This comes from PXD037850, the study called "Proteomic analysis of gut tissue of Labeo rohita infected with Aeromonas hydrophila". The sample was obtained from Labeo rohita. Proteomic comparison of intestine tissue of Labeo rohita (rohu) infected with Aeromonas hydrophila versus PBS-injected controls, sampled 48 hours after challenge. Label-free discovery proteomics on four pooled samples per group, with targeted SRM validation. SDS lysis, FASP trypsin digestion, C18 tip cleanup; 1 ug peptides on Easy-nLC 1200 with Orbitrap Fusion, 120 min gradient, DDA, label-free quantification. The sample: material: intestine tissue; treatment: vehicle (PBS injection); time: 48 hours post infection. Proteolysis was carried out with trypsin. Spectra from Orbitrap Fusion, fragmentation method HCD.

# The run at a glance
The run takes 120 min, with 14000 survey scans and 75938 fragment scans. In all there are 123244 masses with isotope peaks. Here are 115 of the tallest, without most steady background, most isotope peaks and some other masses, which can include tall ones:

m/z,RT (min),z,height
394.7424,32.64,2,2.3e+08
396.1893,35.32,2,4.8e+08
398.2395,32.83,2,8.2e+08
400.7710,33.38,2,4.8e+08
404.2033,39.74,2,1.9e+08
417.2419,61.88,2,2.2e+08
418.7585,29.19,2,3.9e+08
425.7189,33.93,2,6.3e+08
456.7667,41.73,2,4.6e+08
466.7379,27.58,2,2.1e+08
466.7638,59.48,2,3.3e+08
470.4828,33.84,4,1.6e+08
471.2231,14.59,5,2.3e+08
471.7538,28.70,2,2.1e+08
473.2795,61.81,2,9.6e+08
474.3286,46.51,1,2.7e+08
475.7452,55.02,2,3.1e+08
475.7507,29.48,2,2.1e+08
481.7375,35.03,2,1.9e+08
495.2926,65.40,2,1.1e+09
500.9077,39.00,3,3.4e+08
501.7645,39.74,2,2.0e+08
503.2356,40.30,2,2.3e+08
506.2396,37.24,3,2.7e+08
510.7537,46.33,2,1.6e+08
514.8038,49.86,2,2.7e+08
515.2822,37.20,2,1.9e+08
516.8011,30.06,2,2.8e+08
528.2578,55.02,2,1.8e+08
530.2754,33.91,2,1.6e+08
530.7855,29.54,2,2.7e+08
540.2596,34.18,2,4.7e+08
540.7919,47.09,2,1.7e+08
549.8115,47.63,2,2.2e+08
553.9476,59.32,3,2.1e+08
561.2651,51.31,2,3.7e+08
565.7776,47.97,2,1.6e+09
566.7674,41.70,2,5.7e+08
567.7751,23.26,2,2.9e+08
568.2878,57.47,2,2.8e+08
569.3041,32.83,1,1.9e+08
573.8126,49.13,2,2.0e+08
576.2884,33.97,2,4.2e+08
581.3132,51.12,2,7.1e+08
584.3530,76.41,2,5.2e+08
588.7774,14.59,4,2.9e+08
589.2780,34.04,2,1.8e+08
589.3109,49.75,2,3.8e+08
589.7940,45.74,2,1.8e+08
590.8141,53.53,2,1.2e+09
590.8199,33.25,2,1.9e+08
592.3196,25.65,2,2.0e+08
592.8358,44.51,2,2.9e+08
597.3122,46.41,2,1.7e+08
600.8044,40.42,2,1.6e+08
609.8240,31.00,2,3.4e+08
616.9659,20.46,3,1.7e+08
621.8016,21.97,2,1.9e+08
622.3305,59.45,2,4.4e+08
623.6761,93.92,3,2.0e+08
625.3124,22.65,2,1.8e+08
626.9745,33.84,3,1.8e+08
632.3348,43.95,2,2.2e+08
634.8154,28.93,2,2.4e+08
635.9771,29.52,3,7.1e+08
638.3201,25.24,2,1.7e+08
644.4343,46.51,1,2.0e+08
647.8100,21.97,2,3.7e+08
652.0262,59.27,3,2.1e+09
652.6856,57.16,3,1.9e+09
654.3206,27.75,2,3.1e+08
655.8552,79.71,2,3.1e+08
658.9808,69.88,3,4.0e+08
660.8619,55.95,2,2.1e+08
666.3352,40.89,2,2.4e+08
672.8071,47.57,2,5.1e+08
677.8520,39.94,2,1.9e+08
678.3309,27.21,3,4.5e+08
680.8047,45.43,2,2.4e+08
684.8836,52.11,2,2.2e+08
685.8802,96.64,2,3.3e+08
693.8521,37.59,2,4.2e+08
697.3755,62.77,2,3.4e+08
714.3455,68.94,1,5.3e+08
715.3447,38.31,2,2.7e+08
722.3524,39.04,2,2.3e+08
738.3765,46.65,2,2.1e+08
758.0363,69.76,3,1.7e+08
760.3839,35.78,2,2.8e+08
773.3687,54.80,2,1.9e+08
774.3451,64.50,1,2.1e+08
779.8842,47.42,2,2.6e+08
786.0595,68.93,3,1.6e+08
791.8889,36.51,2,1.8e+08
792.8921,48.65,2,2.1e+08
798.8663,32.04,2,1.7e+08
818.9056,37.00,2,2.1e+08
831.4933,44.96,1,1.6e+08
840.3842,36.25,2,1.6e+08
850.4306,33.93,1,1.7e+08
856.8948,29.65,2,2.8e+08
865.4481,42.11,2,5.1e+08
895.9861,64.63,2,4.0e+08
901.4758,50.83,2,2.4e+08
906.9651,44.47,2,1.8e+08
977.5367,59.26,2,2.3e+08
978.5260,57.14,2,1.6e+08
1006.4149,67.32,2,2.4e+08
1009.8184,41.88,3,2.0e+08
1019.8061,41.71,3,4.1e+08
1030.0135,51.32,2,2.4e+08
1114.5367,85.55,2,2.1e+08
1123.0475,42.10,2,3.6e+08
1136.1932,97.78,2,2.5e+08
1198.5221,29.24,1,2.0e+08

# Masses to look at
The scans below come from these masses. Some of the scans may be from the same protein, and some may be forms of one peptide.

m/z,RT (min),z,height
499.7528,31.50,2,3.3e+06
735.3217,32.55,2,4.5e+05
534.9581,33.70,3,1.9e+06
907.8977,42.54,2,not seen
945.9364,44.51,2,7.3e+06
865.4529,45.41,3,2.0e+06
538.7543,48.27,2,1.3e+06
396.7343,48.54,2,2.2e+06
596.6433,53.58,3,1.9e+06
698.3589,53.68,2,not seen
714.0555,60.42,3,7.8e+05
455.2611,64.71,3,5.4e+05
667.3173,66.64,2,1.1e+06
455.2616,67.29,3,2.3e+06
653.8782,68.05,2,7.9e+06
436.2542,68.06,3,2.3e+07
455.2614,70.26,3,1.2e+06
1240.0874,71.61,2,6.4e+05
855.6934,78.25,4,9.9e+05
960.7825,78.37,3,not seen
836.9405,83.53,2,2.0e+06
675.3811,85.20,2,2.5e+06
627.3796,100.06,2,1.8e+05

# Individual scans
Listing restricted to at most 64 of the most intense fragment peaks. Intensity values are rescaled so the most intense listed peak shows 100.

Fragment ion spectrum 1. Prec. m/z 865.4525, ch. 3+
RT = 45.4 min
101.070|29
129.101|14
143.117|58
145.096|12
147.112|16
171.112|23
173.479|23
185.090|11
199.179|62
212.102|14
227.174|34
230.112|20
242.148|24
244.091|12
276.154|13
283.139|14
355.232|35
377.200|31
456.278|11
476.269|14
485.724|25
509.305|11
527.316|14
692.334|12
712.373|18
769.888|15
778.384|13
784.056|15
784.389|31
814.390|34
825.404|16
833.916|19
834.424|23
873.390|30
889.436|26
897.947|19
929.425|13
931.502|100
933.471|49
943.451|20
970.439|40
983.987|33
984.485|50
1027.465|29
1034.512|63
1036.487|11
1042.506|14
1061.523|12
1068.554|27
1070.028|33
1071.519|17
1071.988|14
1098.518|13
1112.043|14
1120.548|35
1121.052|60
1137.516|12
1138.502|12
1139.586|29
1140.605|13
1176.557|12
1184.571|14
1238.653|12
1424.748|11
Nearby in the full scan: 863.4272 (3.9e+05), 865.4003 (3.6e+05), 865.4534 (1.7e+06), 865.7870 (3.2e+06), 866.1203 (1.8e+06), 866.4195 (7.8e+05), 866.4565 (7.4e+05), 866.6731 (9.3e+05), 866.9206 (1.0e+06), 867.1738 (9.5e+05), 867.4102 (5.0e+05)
Best match: LLQTATTAQQDGQVAHPTGTVVTEK
Chance of being right: 99%
From: Signal transducer and activator of transcription (ROHU_029282, A0A498LWF7)
Annotation: y1 147.112 | y2 276.154 | y3 377.200 | y4 476.269 | y9 931.502 | y10 1068.554 | y11 1139.586 | y12 1238.653 | y14^2 712.373 | y15^2 769.888 | y16^2 833.916 | y17^2 897.947 | y18^2 933.471 | y19^2 983.987 | y20^2 1034.512 | y21^2 1070.028 | y22^2 1120.548 | y23^2 1184.571 | b2 227.174 | b3 355.232 | b4 456.278 | b5 527.316 | y1-18 129.101 | y16-17^2 825.404 | y17-17^2 889.436 | y21-17^2 1061.523 | y22-17^2 1112.043 | b5-18 509.305 | a2 199.179 | internal VA-28 143.117 | internal VA 171.112 | internal QT-18 212.102 | internal QT 230.112 | internal LQ 242.148 | internal QD 244.091 | immonium Q 101.070 | y16^2+i 834.424 | y19^2+i 984.485 | y22^2+i 1121.052

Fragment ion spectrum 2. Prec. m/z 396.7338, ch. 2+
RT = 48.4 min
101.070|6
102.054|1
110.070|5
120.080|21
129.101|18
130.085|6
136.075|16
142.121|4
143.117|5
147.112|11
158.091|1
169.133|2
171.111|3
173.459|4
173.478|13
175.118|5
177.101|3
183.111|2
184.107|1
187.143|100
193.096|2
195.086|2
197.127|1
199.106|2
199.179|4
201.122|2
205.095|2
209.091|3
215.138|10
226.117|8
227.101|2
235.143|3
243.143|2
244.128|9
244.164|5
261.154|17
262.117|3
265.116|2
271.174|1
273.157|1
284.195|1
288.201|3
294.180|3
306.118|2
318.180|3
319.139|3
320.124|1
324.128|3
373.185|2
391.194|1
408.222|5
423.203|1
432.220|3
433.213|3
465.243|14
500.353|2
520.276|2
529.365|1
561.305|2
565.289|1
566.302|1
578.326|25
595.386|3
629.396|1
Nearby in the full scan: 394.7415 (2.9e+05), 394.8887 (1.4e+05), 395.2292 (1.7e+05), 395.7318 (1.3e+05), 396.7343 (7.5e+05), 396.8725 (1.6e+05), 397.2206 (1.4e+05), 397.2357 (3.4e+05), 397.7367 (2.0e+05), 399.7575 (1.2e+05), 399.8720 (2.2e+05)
Best match: TILGFNK
Chance of being right: 99%
From: Aldose reductase-like protein (ROHU_026557, A0A498MBT3)
Annotation: y1 147.112 | y2 261.154 | y3 408.222 | y4 465.243 | y5 578.326 | b2 215.138 | y1-18 129.101 | y1-17 130.085 | y2-18 243.143 | y2-17 244.128 | y3-17 391.194 | y5-17 561.305 | b2-18 197.127 | a2 187.143 | internal LG-28 143.117 | internal LG 171.111 | internal GF-28 177.101 | internal GF 205.095 | internal FN 262.117 | internal ILG 284.195 | internal LGF 318.180 | internal GFN 319.139 | internal LGFN 432.220 | immonium F 120.080

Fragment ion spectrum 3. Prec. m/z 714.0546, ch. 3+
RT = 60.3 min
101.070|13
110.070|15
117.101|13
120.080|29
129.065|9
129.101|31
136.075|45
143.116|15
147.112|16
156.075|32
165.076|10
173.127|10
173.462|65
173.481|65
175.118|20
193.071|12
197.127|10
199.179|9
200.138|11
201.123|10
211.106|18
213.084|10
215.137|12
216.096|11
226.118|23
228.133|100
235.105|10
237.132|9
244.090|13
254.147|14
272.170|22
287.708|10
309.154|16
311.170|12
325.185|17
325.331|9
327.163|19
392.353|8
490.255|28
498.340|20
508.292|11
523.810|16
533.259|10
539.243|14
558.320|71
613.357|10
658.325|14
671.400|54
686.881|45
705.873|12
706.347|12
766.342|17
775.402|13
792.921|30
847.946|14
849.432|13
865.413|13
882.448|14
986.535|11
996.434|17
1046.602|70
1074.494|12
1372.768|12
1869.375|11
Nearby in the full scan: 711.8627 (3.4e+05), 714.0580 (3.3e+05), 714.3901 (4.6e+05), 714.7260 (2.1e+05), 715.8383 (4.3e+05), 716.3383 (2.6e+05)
Best match: VQISQPDPQTPSGALIHVPR
Chance of being right: 90%
From: E3 ubiquitin-protein ligase TRIM35 (H4Q32_027743, A0ABQ8MVM5)
Annotation: y1 175.118 | y2 272.170 | y4 508.292 | y10 1046.602 | y10^2 523.810 | y13 1372.768 | y13^2 686.881 | y15^2 792.921 | b2 228.133 | y16-18^2 847.946 | b2-17 211.106 | a2 200.138 | internal SGA 216.096 | internal PQT-18 309.154 | internal PQT 327.163 | internal PDPQT 539.243 | immonium Q 101.070 | immonium H 110.070

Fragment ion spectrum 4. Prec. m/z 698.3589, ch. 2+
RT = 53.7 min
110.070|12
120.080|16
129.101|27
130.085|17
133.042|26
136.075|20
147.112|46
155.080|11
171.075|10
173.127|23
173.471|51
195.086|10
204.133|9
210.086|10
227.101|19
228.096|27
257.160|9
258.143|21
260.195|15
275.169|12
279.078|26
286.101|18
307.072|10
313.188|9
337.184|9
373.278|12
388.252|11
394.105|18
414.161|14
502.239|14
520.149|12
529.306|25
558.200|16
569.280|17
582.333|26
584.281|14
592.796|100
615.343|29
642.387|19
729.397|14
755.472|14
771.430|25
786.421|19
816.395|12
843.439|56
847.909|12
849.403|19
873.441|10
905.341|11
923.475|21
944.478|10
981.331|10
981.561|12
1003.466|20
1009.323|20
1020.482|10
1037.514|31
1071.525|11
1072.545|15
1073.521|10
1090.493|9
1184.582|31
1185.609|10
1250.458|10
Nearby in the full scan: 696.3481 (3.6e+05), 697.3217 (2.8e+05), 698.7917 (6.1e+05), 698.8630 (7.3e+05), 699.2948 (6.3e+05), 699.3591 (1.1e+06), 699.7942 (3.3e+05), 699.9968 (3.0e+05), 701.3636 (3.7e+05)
Best match: ASSLNSNDAYLLK
Chance of being right: 90%
From: Scinderin (ROHU_006770, A0A498MSB3)
Annotation: y1 147.112 | y2 260.195 | y3 373.278 | y8 923.475 | y9 1037.514 | y1-18 129.101 | y1-17 130.085 | y9-17 1020.482 | b3-18 228.096 | immonium Y 136.075

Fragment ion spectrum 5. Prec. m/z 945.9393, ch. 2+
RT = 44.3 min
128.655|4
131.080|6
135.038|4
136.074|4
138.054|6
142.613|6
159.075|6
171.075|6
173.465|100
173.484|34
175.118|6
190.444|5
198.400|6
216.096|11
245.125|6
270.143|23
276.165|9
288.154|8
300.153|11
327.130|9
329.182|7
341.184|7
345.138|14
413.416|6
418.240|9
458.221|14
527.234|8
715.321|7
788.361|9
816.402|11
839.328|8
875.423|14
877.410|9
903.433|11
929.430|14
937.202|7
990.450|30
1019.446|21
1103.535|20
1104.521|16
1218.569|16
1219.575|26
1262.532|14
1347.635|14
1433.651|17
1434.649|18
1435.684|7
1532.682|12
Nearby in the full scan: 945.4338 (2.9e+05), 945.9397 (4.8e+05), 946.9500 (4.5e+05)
Best match: SAGELSQDLN[+0.9840]GNSQAAATR
Chance of being right: 99%
From: Signal transducer and activator of transcription (ROHU_029282, A0A498LWF7)
Annotation: y1 175.118 | y2 276.165 | y4 418.240 | y9 875.423 | y10 990.450 | y11 1103.535 | y12 1218.569 | y14 1433.651 | b2 159.075 | b3 216.096 | b4 345.138 | b5 458.221 | b4-18 327.130 | a2 131.080 | internal GEL 300.153 | internal LSQ 329.182 | y14+i 1434.649

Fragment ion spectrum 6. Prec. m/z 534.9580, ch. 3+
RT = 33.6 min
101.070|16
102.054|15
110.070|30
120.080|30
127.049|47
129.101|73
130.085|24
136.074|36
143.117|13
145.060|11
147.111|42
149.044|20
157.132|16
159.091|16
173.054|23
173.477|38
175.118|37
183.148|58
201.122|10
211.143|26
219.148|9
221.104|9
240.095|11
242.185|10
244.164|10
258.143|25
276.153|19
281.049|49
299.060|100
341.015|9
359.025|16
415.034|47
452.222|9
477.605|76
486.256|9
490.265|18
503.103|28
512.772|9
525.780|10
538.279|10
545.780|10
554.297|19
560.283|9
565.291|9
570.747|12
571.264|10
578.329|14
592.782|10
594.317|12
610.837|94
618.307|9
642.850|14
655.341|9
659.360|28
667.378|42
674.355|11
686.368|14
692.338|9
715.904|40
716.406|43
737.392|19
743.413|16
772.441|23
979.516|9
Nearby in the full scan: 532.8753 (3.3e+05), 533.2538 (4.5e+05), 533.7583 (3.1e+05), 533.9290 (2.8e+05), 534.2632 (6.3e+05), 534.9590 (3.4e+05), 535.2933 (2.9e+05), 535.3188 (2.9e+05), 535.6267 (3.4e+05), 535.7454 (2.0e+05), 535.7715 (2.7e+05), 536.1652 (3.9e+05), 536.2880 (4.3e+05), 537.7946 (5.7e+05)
Best match: GDPIIQHRPALEEK
Chance of being right: 99%
From: Signal transducer and activator of transcription (ROHU_029282, A0A498LWF7)
Annotation: y1 147.111 | y2 276.153 | y6 686.368 | y8 979.516 | y8^2 490.265 | y9^2 554.297 | y10^2 610.837 | y11^2 667.378 | y12^2 715.904 | y12^3 477.605 | b2 173.054 | y1-18 129.101 | y1-17 130.085 | y2-18 258.143 | y9-17^2 545.780 | a2 145.060 | immonium Q 101.070 | immonium E 102.054 | immonium H 110.070 | y12^2+i 716.406

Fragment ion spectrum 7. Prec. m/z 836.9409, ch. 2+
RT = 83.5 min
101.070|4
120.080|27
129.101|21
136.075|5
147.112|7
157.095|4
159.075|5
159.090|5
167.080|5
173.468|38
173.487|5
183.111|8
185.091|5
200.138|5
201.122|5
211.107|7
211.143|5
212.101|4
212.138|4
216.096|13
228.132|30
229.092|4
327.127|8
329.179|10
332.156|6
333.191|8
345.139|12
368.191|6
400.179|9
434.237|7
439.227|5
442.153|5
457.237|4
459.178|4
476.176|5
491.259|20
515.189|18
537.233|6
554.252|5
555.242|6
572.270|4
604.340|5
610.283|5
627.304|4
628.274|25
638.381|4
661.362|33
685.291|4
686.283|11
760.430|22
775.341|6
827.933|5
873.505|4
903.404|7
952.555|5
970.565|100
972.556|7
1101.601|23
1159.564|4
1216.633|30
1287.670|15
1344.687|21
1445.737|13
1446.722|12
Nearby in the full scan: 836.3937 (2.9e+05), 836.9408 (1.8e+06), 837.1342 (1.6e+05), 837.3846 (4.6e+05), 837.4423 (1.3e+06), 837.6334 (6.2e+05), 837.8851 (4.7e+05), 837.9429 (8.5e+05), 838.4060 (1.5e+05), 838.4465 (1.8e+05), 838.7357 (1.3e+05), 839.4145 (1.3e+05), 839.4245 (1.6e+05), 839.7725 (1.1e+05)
Best match: LNTGADMPIVGLGTWK
Chance of being right: 99%
From: Aldose reductase-like protein (ROHU_026557, A0A498MBT3)
Annotation: y1 147.112 | y2 333.191 | y3 434.237 | y4 491.259 | y5 604.340 | y6 661.362 | y7 760.430 | y8 873.505 | y9 970.565 | y10 1101.601 | y11 1216.633 | y12 1287.670 | y13 1344.687 | y14 1445.737 | b2 228.132 | b3 329.179 | b5 457.237 | y1-18 129.101 | y9-18 952.555 | b2-17 211.107 | b4-18 368.191 | b5-18 439.227 | b6-18 554.252 | b6-17 555.242 | b7-18 685.291 | b7-17 686.283 | a2 200.138 | precursor-18^2 827.933 | internal VG 157.095 | internal TG 159.075 | internal PI 211.143 | internal NT 216.096 | internal TGAD 345.139 | immonium W 159.090

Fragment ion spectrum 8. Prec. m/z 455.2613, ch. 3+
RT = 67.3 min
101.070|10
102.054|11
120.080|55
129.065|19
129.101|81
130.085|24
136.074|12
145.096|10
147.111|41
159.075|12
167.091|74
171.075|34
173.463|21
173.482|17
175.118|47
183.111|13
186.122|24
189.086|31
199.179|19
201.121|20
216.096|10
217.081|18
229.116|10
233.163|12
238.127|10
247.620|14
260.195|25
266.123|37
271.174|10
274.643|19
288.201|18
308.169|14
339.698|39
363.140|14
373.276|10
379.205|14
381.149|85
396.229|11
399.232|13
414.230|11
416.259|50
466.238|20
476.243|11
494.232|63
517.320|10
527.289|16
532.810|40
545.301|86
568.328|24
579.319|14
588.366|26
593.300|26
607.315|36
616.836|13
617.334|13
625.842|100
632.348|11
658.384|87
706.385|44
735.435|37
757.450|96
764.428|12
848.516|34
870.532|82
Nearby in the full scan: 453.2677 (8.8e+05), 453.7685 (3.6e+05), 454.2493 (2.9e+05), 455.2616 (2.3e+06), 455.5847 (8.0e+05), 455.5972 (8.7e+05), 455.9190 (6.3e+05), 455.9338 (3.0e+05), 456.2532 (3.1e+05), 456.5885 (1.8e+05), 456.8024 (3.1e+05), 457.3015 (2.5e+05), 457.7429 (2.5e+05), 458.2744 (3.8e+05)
Best match: IDAH[+57.0215]LVLEQLR
Chance of being right: 90%
From: Myosin-11 (H4Q32_009964, A0ABQ8MTJ4)
Annotation: y1 175.118 | y2 288.201 | y3 416.259 | y4 545.301 | y5 658.384 | y6 757.450 | y7 870.532 | y8^2 532.810 | y9^2 568.328 | y10^2 625.842 | b2 229.116 | b4 494.232 | b4^2 247.620 | b5 607.315 | b6 706.385 | y2-17 271.174 | y3-17 399.232 | y4-18 527.289 | y10-18^2 616.836 | y10-17^2 617.334 | a2 201.121 | a4 466.238 | a5 579.319 | internal AH[+57.0215]-28 238.127 | internal AH[+57.0215] 266.123 | internal H[+57.0215]L 308.169 | internal AH[+57.0215]L 379.205 | internal DAH[+57.0215] 381.149 | immonium Q 101.070 | immonium E 102.054

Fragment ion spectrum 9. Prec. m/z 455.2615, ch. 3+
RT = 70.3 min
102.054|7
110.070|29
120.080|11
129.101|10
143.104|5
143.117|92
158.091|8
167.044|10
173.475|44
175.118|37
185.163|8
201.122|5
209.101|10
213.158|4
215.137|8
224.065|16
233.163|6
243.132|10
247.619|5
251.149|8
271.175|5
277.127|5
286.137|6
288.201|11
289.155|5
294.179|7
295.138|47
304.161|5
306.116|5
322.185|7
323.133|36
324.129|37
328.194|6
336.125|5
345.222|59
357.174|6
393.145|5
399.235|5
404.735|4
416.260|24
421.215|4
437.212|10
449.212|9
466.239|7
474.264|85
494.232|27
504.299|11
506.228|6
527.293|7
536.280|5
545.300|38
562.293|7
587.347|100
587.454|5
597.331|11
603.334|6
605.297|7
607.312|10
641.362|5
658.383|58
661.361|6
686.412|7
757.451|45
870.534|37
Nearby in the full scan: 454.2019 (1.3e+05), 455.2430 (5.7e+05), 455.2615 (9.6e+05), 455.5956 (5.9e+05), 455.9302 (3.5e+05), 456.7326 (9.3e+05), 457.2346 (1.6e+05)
The same precursor as scan 8, but 3 min later. A modification may sit on another residue here, which would move the fragments between the two sites. Shared peaks include that scan's b5, y1, y2, y3, y4, y5, y6 and y7.
Best match: [+57.0215]-IDAHLVLEQLR
Chance of being right: 90%
From: Myosin-11 (H4Q32_009964, A0ABQ8MTJ4)
Annotation: y1 175.118 | y2 288.201 | y3 416.260 | y4 545.300 | y5 658.383 | y6 757.451 | y7 870.534 | y8^2 504.299 | y10^2 597.331 | b2 286.137 | b3 357.174 | b4 494.232 | b4^2 247.619 | b5 607.312 | b5^2 304.161 | y1-17 158.091 | y2-17 271.175 | y3-17 399.235 | y4-18 527.293 | y5-17 641.362 | a1 143.117 | a4 466.239 | internal LV-28 185.163 | internal AH 209.101 | internal LV 213.158 | internal LE-28 215.137 | internal LE 243.132 | internal HL 251.149 | internal AHL 322.185 | internal DAH 324.129 | internal DAHL 437.212 | immonium E 102.054 | immonium H 110.070

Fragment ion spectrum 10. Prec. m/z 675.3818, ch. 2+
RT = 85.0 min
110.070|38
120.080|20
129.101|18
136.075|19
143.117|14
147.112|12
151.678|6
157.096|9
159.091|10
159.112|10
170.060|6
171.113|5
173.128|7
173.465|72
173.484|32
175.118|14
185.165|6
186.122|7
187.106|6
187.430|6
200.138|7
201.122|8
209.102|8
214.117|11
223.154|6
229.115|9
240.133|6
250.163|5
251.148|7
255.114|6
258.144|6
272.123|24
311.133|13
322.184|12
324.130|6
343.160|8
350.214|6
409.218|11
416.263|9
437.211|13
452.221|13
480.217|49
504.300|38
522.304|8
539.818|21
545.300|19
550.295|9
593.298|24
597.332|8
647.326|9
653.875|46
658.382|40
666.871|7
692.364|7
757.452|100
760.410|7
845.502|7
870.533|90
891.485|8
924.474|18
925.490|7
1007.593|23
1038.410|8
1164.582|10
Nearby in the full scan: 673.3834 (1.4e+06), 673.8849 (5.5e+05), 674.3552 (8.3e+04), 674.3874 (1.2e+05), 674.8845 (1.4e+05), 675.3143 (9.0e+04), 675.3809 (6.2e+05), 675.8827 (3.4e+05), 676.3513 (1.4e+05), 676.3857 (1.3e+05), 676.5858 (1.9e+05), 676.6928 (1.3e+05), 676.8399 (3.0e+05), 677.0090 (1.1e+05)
Compared with scan 8, the neutral mass is about 14.01 Da lighter. Recurring here: that scan's y1, y3, y4, y5, y6 and y7. Shifted by that mass: that scan's b4 to 480.217, b5 to 593.298, b6 to 692.364.
Best match: [+43.0058]-IDAHLVLEQLR
Chance of being right: 90%
From: Myosin-11 (H4Q32_009964, A0ABQ8MTJ4)
Annotation: y1 175.118 | y3 416.263 | y4 545.300 | y5 658.382 | y6 757.452 | y7 870.533 | y8 1007.593 | y8^2 504.300 | y9^2 539.818 | y10^2 597.332 | b1 157.096 | b2 272.123 | b3 343.160 | b4 480.217 | b5 593.298 | b6 692.364 | a1 129.101 | a4 452.221 | precursor-17^2 666.871 | internal AH 209.102 | internal HL-28 223.154 | internal HL 251.148 | internal AHL 322.184 | internal DAH 324.130 | internal HLV 350.214 | internal DAHL 437.211 | immonium H 110.070

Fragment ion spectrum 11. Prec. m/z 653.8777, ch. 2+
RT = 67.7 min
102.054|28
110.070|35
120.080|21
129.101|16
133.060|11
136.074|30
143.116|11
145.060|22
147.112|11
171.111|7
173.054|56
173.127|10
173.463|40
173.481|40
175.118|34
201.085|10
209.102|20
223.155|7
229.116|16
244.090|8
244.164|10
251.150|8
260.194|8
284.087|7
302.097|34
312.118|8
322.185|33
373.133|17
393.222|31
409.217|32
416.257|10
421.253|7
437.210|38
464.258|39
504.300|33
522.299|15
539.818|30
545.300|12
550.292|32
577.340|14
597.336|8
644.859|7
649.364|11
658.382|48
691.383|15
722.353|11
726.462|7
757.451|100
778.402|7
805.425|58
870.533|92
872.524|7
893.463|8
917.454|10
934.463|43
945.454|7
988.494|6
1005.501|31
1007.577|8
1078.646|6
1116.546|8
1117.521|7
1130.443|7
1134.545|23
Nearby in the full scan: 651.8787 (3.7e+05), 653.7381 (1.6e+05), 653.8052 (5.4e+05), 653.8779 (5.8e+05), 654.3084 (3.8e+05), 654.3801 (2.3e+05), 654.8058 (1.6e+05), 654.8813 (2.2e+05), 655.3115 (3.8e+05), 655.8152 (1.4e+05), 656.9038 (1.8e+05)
Compared with scan 8, the neutral mass is about 57.02 Da lighter. Shared peaks include that scan's b2, y1, y3, y4, y5, y6 and y7. Shifted by that mass, divided by the ion's charge: scan 8's b4 to 437.210, b5 to 550.292, b6 to 649.364, y8^2 to 504.300, y9^2 to 539.818.
Best match: IDAHLVLEQLR
Chance of being right: 99%
From: Myosin-11 (H4Q32_009964, A0ABQ8MTJ4)
Annotation: y1 175.118 | y3 416.257 | y4 545.300 | y5 658.382 | y6 757.451 | y7 870.533 | y8^2 504.300 | y9^2 539.818 | y10^2 597.336 | b2 229.116 | b4 437.210 | b5 550.292 | b6 649.364 | a4 409.217 | a5 522.299 | internal AHL 322.185 | internal AHLV 421.253 | immonium E 102.054 | immonium H 110.070

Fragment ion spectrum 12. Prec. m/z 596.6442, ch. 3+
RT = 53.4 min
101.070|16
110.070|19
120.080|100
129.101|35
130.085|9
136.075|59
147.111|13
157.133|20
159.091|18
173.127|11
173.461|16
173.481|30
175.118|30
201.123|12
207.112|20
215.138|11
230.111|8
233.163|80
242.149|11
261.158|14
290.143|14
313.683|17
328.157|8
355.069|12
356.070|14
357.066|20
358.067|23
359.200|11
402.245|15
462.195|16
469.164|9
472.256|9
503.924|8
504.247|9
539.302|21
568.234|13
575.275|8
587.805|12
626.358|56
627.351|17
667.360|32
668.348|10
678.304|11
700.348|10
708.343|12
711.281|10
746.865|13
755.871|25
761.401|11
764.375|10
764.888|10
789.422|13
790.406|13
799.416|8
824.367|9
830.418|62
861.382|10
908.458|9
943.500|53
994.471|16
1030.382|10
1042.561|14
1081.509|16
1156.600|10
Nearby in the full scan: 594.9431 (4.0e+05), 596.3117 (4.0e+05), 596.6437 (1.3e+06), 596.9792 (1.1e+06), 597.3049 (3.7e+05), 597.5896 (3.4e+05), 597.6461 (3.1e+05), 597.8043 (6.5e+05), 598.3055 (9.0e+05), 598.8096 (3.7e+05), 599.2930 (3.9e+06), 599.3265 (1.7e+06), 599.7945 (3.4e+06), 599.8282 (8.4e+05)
Best match: FLQENNVLYQHNLR
Chance of being right: 99%
From: Signal transducer and activator of transcription (ROHU_029282, A0A498LWF7)
Annotation: y1 175.118 | y3 402.245 | y4 539.302 | y5 667.360 | y6 830.418 | y7 943.500 | y7^2 472.256 | y8 1042.561 | y9 1156.600 | y11^2 700.348 | y12^2 764.375 | b2 261.158 | y12-17^2 755.871 | a2 233.163 | internal LQ 242.149 | internal NNV 328.157 | immonium Q 101.070 | immonium H 110.070 | immonium F 120.080 | immonium Y 136.075

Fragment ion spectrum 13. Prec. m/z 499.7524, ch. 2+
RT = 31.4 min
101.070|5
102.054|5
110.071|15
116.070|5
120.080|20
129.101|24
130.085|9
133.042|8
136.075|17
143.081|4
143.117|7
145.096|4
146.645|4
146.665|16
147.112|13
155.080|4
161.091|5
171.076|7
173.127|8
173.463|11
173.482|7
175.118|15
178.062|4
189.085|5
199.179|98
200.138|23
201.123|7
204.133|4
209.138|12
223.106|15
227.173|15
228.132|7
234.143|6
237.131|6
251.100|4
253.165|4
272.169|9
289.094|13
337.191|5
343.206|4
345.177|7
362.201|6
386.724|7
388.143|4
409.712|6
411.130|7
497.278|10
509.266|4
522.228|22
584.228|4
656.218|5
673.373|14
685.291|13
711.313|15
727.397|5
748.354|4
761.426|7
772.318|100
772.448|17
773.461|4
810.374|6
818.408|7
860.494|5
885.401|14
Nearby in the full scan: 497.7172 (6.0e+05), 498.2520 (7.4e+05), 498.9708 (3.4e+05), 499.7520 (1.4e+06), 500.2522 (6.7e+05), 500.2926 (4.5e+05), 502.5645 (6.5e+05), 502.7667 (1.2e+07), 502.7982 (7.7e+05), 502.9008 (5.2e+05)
Best match: LISYC[+57.0215]QSK
Chance of being right: 99%
From: Aldose reductase-like protein (ROHU_026557, A0A498MBT3)
Annotation: y1 147.112 | y2 234.143 | y3 362.201 | y4 522.228 | y5 685.291 | y6 772.318 | y7 885.401 | b2 227.173 | y1-18 129.101 | y1-17 130.085 | y3-17 345.177 | a2 199.179 | internal IS-28 173.127 | internal IS 201.123 | internal SY-28 223.106 | internal SY 251.100 | internal C[+57.0215]Q 289.094 | internal SYC[+57.0215] 411.130 | immonium Q 101.070 | immonium C(cam) 133.042 | immonium Y 136.075

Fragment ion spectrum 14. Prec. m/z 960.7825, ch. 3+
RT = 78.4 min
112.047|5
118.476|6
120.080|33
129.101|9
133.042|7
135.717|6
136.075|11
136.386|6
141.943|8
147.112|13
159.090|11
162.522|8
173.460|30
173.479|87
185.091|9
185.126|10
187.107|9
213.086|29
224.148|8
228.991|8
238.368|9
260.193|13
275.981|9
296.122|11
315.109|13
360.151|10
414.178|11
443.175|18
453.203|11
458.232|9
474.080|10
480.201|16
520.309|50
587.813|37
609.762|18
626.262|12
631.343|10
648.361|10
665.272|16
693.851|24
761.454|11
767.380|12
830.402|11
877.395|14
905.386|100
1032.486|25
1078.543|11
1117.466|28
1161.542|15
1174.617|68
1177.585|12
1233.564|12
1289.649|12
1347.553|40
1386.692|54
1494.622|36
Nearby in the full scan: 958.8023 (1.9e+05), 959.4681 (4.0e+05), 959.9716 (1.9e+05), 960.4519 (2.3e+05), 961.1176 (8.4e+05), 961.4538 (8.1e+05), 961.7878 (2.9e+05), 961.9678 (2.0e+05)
Best match: YC[+57.0215]RPEAQPDTEFPDPGC[+57.0215]VIQPYLK
Chance of being right: 99%
From: Signal transducer and activator of transcription (ROHU_029282, A0A498LWF7)
Annotation: y1 147.112 | y2 260.193 | y4 520.309 | y5 648.361 | y6 761.454 | y10 1174.617 | y10^2 587.813 | y11 1289.649 | y12 1386.692 | y12^2 693.851 | y13^2 767.380 | b3 480.201 | b7 905.386 | b7^2 453.203 | b9 1117.466 | b10^2 609.762 | b11 1347.553 | b12 1494.622 | y1-18 129.101 | y5-17 631.343 | b11-18^2 665.272 | a7 877.395 | internal PD-28 185.091 | internal PD 213.086 | internal PGC[+57.0215] 315.109 | internal FPD 360.151 | internal PGC[+57.0215]V 414.178 | internal PDTE 443.175 | immonium F 120.080 | immonium C(cam) 133.042 | immonium Y 136.075

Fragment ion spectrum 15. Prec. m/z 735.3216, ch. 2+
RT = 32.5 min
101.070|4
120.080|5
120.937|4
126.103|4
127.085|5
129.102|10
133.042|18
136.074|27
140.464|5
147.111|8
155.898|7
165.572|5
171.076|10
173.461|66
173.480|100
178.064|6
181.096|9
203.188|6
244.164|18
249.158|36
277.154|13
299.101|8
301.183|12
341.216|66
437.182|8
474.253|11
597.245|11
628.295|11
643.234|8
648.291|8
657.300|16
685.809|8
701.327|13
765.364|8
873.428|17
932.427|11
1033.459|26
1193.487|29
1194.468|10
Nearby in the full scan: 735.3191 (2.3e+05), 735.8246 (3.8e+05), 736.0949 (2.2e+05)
Best match: IYC[+57.0215]C[+57.0215]SGESATPPK
Chance of being right: 99%
From: A-kinase anchor 2-like isoform X2 (ROHU_010399, A0A498LVZ5)
Annotation: y1 147.111 | y2 244.164 | y3 341.216 | y9 873.428 | y10 1033.459 | y11 1193.487 | y11^2 597.245 | b2 277.154 | b3 437.182 | y1-18 129.102 | a2 249.158 | immonium C(cam) 133.042 | immonium Y 136.074

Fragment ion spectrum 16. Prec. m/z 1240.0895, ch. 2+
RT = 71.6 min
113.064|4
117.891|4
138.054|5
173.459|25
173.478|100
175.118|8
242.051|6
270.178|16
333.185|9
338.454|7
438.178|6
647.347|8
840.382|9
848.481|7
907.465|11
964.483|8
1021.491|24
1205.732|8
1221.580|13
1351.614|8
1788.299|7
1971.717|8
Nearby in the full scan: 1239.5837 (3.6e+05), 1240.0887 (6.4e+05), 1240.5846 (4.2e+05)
Best match: VGIITEQEEEEAEGGPYGSGLTGR picked at isotope +1
Chance of being right: 90%
From: Calcium-transporting ATPase (H4Q32_004995, A0ABQ8MZN6)
Annotation: y1 175.118 | y3 333.185 | y7 647.347 | y9 907.465 | y10 964.483 | y11 1021.491 | y13 1221.580 | b3 270.178

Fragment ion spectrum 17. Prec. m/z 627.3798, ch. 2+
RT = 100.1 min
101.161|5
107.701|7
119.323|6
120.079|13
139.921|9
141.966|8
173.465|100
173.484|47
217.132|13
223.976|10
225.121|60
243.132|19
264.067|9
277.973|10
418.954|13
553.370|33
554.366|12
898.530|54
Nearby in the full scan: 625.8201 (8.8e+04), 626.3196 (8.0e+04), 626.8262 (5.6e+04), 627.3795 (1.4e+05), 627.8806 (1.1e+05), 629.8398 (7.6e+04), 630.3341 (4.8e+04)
Best match: [+42.0106]-SILPFTPPIVK
Chance of being right: 70%
From: Mothers against decapentaplegic homolog (ROHU_024443, A0A498MW79), if the peptide is right
Annotation: y5 553.370 | y8 898.530 | b2 243.132 | b2-18 225.121 | immonium F 120.079

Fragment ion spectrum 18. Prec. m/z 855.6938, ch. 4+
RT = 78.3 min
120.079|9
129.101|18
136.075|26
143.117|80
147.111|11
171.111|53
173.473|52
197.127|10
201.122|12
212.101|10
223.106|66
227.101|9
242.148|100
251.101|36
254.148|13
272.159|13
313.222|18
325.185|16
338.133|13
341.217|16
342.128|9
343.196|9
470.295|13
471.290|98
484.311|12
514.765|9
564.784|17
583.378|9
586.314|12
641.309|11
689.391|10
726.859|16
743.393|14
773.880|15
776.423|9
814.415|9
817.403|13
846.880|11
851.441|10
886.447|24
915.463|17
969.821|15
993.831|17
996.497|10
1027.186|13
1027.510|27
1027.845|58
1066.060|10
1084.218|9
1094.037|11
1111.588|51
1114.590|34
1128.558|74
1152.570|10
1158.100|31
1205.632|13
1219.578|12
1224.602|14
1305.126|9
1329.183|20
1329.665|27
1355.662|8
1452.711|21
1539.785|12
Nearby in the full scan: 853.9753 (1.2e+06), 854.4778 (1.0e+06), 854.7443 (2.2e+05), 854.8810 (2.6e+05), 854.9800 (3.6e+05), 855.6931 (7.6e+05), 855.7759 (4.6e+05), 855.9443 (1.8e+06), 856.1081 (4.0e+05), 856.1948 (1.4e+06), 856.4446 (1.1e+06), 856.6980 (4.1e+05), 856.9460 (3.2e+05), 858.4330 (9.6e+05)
Best match: GIAVTAYSPLGSPDRPWAKPEDPSLLDDPNIK
Chance of being right: 90%
From: Aldose reductase-like protein (ROHU_026557, A0A498MBT3)
Annotation: y1 147.111 | y4 471.290 | y5 586.314 | y7 814.415 | y10 1111.588 | y12 1355.662 | y13 1452.711 | y13^2 726.859 | y24^2 1329.183 | y24^3 886.447 | y25^3 915.463 | y26^3 969.821 | y28^3 1027.186 | b2 171.111 | b3 242.148 | b4 341.217 | b14 1329.665 | b15^2 743.393 | y1-18 129.101 | a2 143.117 | a4 313.222 | precursor-17^4 851.441 | internal VT 201.122 | internal PN 212.101 | internal YS-28 223.106 | internal PE 227.101 | internal YS 251.101 | internal AVT-18 254.148 | internal AVT 272.159 | internal PNI 325.185 | internal PED 342.128 | internal AVTA 343.196 | internal PSLLDD 641.309 | immonium Y 136.075

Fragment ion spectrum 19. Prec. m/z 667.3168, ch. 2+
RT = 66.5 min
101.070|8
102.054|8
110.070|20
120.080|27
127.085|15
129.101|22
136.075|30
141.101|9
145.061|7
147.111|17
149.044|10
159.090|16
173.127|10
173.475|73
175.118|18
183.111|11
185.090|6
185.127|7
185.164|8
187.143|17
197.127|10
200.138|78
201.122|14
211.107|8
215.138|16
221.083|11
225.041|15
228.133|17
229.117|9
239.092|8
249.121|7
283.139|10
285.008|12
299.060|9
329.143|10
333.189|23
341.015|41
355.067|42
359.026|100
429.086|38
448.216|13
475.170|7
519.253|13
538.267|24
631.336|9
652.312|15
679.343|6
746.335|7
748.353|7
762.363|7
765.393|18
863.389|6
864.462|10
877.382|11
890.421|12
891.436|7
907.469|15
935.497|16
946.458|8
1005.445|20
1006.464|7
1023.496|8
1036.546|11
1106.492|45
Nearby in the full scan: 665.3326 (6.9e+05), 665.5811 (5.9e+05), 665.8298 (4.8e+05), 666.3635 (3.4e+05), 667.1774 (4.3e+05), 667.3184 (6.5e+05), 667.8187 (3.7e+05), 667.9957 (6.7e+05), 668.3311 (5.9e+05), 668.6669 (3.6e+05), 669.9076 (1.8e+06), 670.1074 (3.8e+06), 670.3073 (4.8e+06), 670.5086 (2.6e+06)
Best match: NLTDEELADWK
Chance of being right: 99%
From: Signal transducer and activator of transcription (ROHU_029282, A0A498LWF7)
Annotation: y1 147.111 | y2 333.189 | y3 448.216 | y4 519.253 | y7 890.421 | y8 1005.445 | y9 1106.492 | b2 228.133 | y1-18 129.101 | b2-17 211.107 | a2 200.138 | immonium E 102.054 | immonium W 159.090

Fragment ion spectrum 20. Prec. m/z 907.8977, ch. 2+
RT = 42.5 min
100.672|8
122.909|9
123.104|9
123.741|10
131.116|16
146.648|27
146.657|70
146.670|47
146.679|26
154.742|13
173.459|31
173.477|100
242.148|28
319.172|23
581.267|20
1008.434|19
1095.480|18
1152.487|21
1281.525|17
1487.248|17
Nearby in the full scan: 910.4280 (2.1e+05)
Best match: LQYEEGSSEEGGC[+57.0215]ITR
Chance of being right: 90%
From: non-specific serine/threonine protein kinase (ROHU_035602, A0A498LF01)
Annotation: y9 1008.434 | y10 1095.480 | y11 1152.487 | y12 1281.525 | b2 242.148

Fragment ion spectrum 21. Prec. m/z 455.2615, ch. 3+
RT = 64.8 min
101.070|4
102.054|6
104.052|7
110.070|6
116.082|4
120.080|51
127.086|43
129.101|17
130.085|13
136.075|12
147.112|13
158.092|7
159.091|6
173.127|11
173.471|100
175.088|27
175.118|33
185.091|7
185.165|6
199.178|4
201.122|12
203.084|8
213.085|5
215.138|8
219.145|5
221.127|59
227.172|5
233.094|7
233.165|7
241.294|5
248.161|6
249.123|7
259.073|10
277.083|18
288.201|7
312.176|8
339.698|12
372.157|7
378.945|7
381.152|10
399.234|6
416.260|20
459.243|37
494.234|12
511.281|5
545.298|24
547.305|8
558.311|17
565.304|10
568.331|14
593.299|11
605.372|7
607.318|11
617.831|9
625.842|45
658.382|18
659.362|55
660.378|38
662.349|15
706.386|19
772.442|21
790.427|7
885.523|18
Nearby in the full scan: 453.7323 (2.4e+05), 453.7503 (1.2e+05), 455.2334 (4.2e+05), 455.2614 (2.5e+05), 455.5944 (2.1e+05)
The same precursor as scan 9, but 5 min earlier. A modification may sit on another residue here, which would move the fragments between the two sites. The peaks in common include scan 9's b4, b5, y1, y2, y3, y4 and y5.
Best match: IDAH[+57.0215]LVLEQLR
Chance of being right: 70%
From: Myosin-11 (H4Q32_009964, A0ABQ8MTJ4), if the peptide is right
Annotation: y1 175.118 | y2 288.201 | y3 416.260 | y4 545.298 | y5 658.382 | y9^2 568.331 | y10^2 625.842 | b4 494.234 | b5 607.318 | b6 706.386 | y1-17 158.092 | y3-17 399.234 | a2 201.122 | internal DAH[+57.0215] 381.152 | immonium Q 101.070 | immonium E 102.054 | immonium H 110.070

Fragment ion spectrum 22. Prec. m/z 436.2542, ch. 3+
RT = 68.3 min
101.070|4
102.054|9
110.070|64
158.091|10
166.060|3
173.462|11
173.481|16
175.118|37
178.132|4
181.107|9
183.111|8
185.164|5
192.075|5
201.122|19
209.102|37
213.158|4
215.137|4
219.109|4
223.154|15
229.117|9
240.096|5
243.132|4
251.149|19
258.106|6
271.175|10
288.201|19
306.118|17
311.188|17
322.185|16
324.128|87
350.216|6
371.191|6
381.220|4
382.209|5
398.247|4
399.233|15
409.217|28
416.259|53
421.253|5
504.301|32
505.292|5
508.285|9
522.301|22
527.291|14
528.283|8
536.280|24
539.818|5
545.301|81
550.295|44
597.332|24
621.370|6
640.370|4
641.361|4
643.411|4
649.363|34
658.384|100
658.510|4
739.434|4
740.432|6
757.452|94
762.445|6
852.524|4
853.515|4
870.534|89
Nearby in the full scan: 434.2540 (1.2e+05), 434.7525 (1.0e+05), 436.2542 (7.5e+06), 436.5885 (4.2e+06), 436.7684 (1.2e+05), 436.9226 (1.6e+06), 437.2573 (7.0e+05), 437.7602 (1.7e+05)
The same neutral mass as scan 11, in a different charge state. The peaks in common include that scan's y3, y4, y5, y6, y7, y8^2, y9^2 and y10^2.
Best match: IDAHLVLEQLR
Chance of being right: 99%
From: Myosin-11 (H4Q32_009964, A0ABQ8MTJ4)
Annotation: y1 175.118 | y2 288.201 | y3 416.259 | y4 545.301 | y5 658.384 | y6 757.452 | y7 870.534 | y8^2 504.301 | y9^2 539.818 | y10^2 597.332 | b2 229.117 | b4^2 219.109 | b5 550.295 | b6 649.363 | b7 762.445 | y1-17 158.091 | y2-17 271.175 | y3-18 398.247 | y3-17 399.233 | y4-18 527.291 | y5-18 640.370 | y5-17 641.361 | y6-17 740.432 | y7-18 852.524 | y7-17 853.515 | a2 201.122 | a5 522.301 | a6 621.370 | internal AH-28 181.107 | internal LV-28 185.164 | internal AH 209.102 | internal LV 213.158 | internal LE-28 215.137 | internal HL-28 223.154 | internal EQ-18 240.096 | internal LE 243.132 | internal HL 251.149 | internal EQ 258.106 | internal AHL 322.185 | internal DAH 324.128 | internal HLV 350.216 | internal LEQ 371.191 | internal AHLV 421.253 | immonium Q 101.070 | immonium E 102.054 | immonium H 110.070

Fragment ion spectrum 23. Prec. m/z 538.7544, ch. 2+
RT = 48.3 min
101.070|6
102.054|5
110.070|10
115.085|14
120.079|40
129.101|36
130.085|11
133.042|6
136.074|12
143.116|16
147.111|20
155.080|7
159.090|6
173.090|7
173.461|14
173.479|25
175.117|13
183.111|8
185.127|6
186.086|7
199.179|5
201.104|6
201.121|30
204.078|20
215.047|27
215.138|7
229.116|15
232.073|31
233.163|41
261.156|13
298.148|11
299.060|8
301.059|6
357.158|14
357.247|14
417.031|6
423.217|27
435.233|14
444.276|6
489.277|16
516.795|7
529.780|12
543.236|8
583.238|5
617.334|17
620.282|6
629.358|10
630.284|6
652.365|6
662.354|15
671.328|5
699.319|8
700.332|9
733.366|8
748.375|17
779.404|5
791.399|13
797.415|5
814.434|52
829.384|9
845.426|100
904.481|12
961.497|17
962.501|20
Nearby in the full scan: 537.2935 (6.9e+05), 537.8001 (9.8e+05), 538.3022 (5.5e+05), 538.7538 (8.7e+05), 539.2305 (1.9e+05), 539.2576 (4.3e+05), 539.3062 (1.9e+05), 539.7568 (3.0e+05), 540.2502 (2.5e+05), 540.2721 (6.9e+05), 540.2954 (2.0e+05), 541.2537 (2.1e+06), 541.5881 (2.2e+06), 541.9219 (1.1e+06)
Best match: AC[+57.0215]PMQWGVK
Chance of being right: 99%
From: Aldose reductase-like protein (ROHU_026557, A0A498MBT3)
Annotation: y1 147.111 | y4 489.277 | y5 617.334 | y6 748.375 | y7 845.426 | y7^2 423.217 | b2 232.073 | y1-18 129.101 | y1-17 130.085 | a2 204.078 | internal PMQ 357.158 | internal PMQW 543.236 | internal PMQWGV 699.319 | immonium Q 101.070 | immonium C(cam) 133.042 | immonium W 159.090
Apparently also in the isolation window: IFGQANSPLK/2 at m/z 537.80, with b2 261.156 | y3 357.247 | y4 444.276 | y6 629.358 | y8 814.434 | y9 961.497

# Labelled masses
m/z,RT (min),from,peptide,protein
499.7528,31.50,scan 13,LISYC[+57.0215]QSK,Aldose reductase-like protein (A0A498MBT3)
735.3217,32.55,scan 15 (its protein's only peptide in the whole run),IYC[+57.0215]C[+57.0215]SGESATPPK,A-kinase anchor 2-like isoform X2 (A0A498LVZ5) (rests on one peptide)
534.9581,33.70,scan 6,GDPIIQHRPALEEK,Signal transducer and activator of transcription (A0A498LWF7)
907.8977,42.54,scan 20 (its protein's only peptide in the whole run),LQYEEGSSEEGGC[+57.0215]ITR,non-specific serine/threonine protein kinase (A0A498LF01) (rests on one peptide)
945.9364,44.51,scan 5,SAGELSQDLN[+0.9840]GNSQAAATR,Signal transducer and activator of transcription (A0A498LWF7)
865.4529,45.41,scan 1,LLQTATTAQQDGQVAHPTGTVVTEK,Signal transducer and activator of transcription (A0A498LWF7)
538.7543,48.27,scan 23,AC[+57.0215]PMQWGVK,Aldose reductase-like protein (A0A498MBT3)
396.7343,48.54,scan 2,TILGFNK,Aldose reductase-like protein (A0A498MBT3)
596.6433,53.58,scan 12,FLQENNVLYQHNLR,Signal transducer and activator of transcription (A0A498LWF7)
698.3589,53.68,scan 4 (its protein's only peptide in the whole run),ASSLNSNDAYLLK,Scinderin (A0A498MSB3) (rests on one peptide)
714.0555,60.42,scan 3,VQISQPDPQTPSGALIHVPR,E3 ubiquitin-protein ligase TRIM35 (A0ABQ8MVM5)
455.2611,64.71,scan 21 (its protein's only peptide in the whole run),IDAH[+57.0215]LVLEQLR (uncertain),"Myosin-11 (A0ABQ8MTJ4), if the peptide is right (rests on one peptide)"
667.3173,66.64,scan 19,NLTDEELADWK,Signal transducer and activator of transcription (A0A498LWF7)
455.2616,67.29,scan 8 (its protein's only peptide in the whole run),IDAH[+57.0215]LVLEQLR,Myosin-11 (A0ABQ8MTJ4) (rests on one peptide)
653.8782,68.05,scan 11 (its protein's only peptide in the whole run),IDAHLVLEQLR,Myosin-11 (A0ABQ8MTJ4) (rests on one peptide)
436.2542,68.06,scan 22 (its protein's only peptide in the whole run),IDAHLVLEQLR,Myosin-11 (A0ABQ8MTJ4) (rests on one peptide)
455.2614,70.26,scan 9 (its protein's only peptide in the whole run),[+57.0215]-IDAHLVLEQLR,Myosin-11 (A0ABQ8MTJ4) (rests on one peptide)
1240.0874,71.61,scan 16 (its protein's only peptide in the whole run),VGIITEQEEEEAEGGPYGSGLTGR picked at isotope +1,Calcium-transporting ATPase (A0ABQ8MZN6) (rests on one peptide)
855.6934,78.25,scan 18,GIAVTAYSPLGSPDRPWAKPEDPSLLDDPNIK,Aldose reductase-like protein (A0A498MBT3)
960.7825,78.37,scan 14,YC[+57.0215]RPEAQPDTEFPDPGC[+57.0215]VIQPYLK,Signal transducer and activator of transcription (A0A498LWF7)
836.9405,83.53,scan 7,LNTGADMPIVGLGTWK,Aldose reductase-like protein (A0A498MBT3)
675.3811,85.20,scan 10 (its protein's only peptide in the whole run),[+43.0058]-IDAHLVLEQLR,Myosin-11 (A0ABQ8MTJ4) (rests on one peptide)
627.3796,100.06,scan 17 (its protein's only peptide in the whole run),[+42.0106]-SILPFTPPIVK (uncertain),"Mothers against decapentaplegic homolog (A0A498MW79), if the peptide is right (rests on one peptide)"

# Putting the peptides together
- Scans 1, 5, 6, 12, 14 and 19: 6 peptides of Signal transducer and activator of transcription (ROHU_029282, A0A498LWF7). These scans cover residues 86-99, 130-154, 195-213, 250-260, 311-324 and 702-725 of its 801 residues.
- Scans 2, 7, 13, 18 and 23: 5 peptides of Aldose reductase-like protein (ROHU_026557, A0A498MBT3). These scans cover residues 7-22, 221-260, 285-291 and 295-303 of its 313 residues.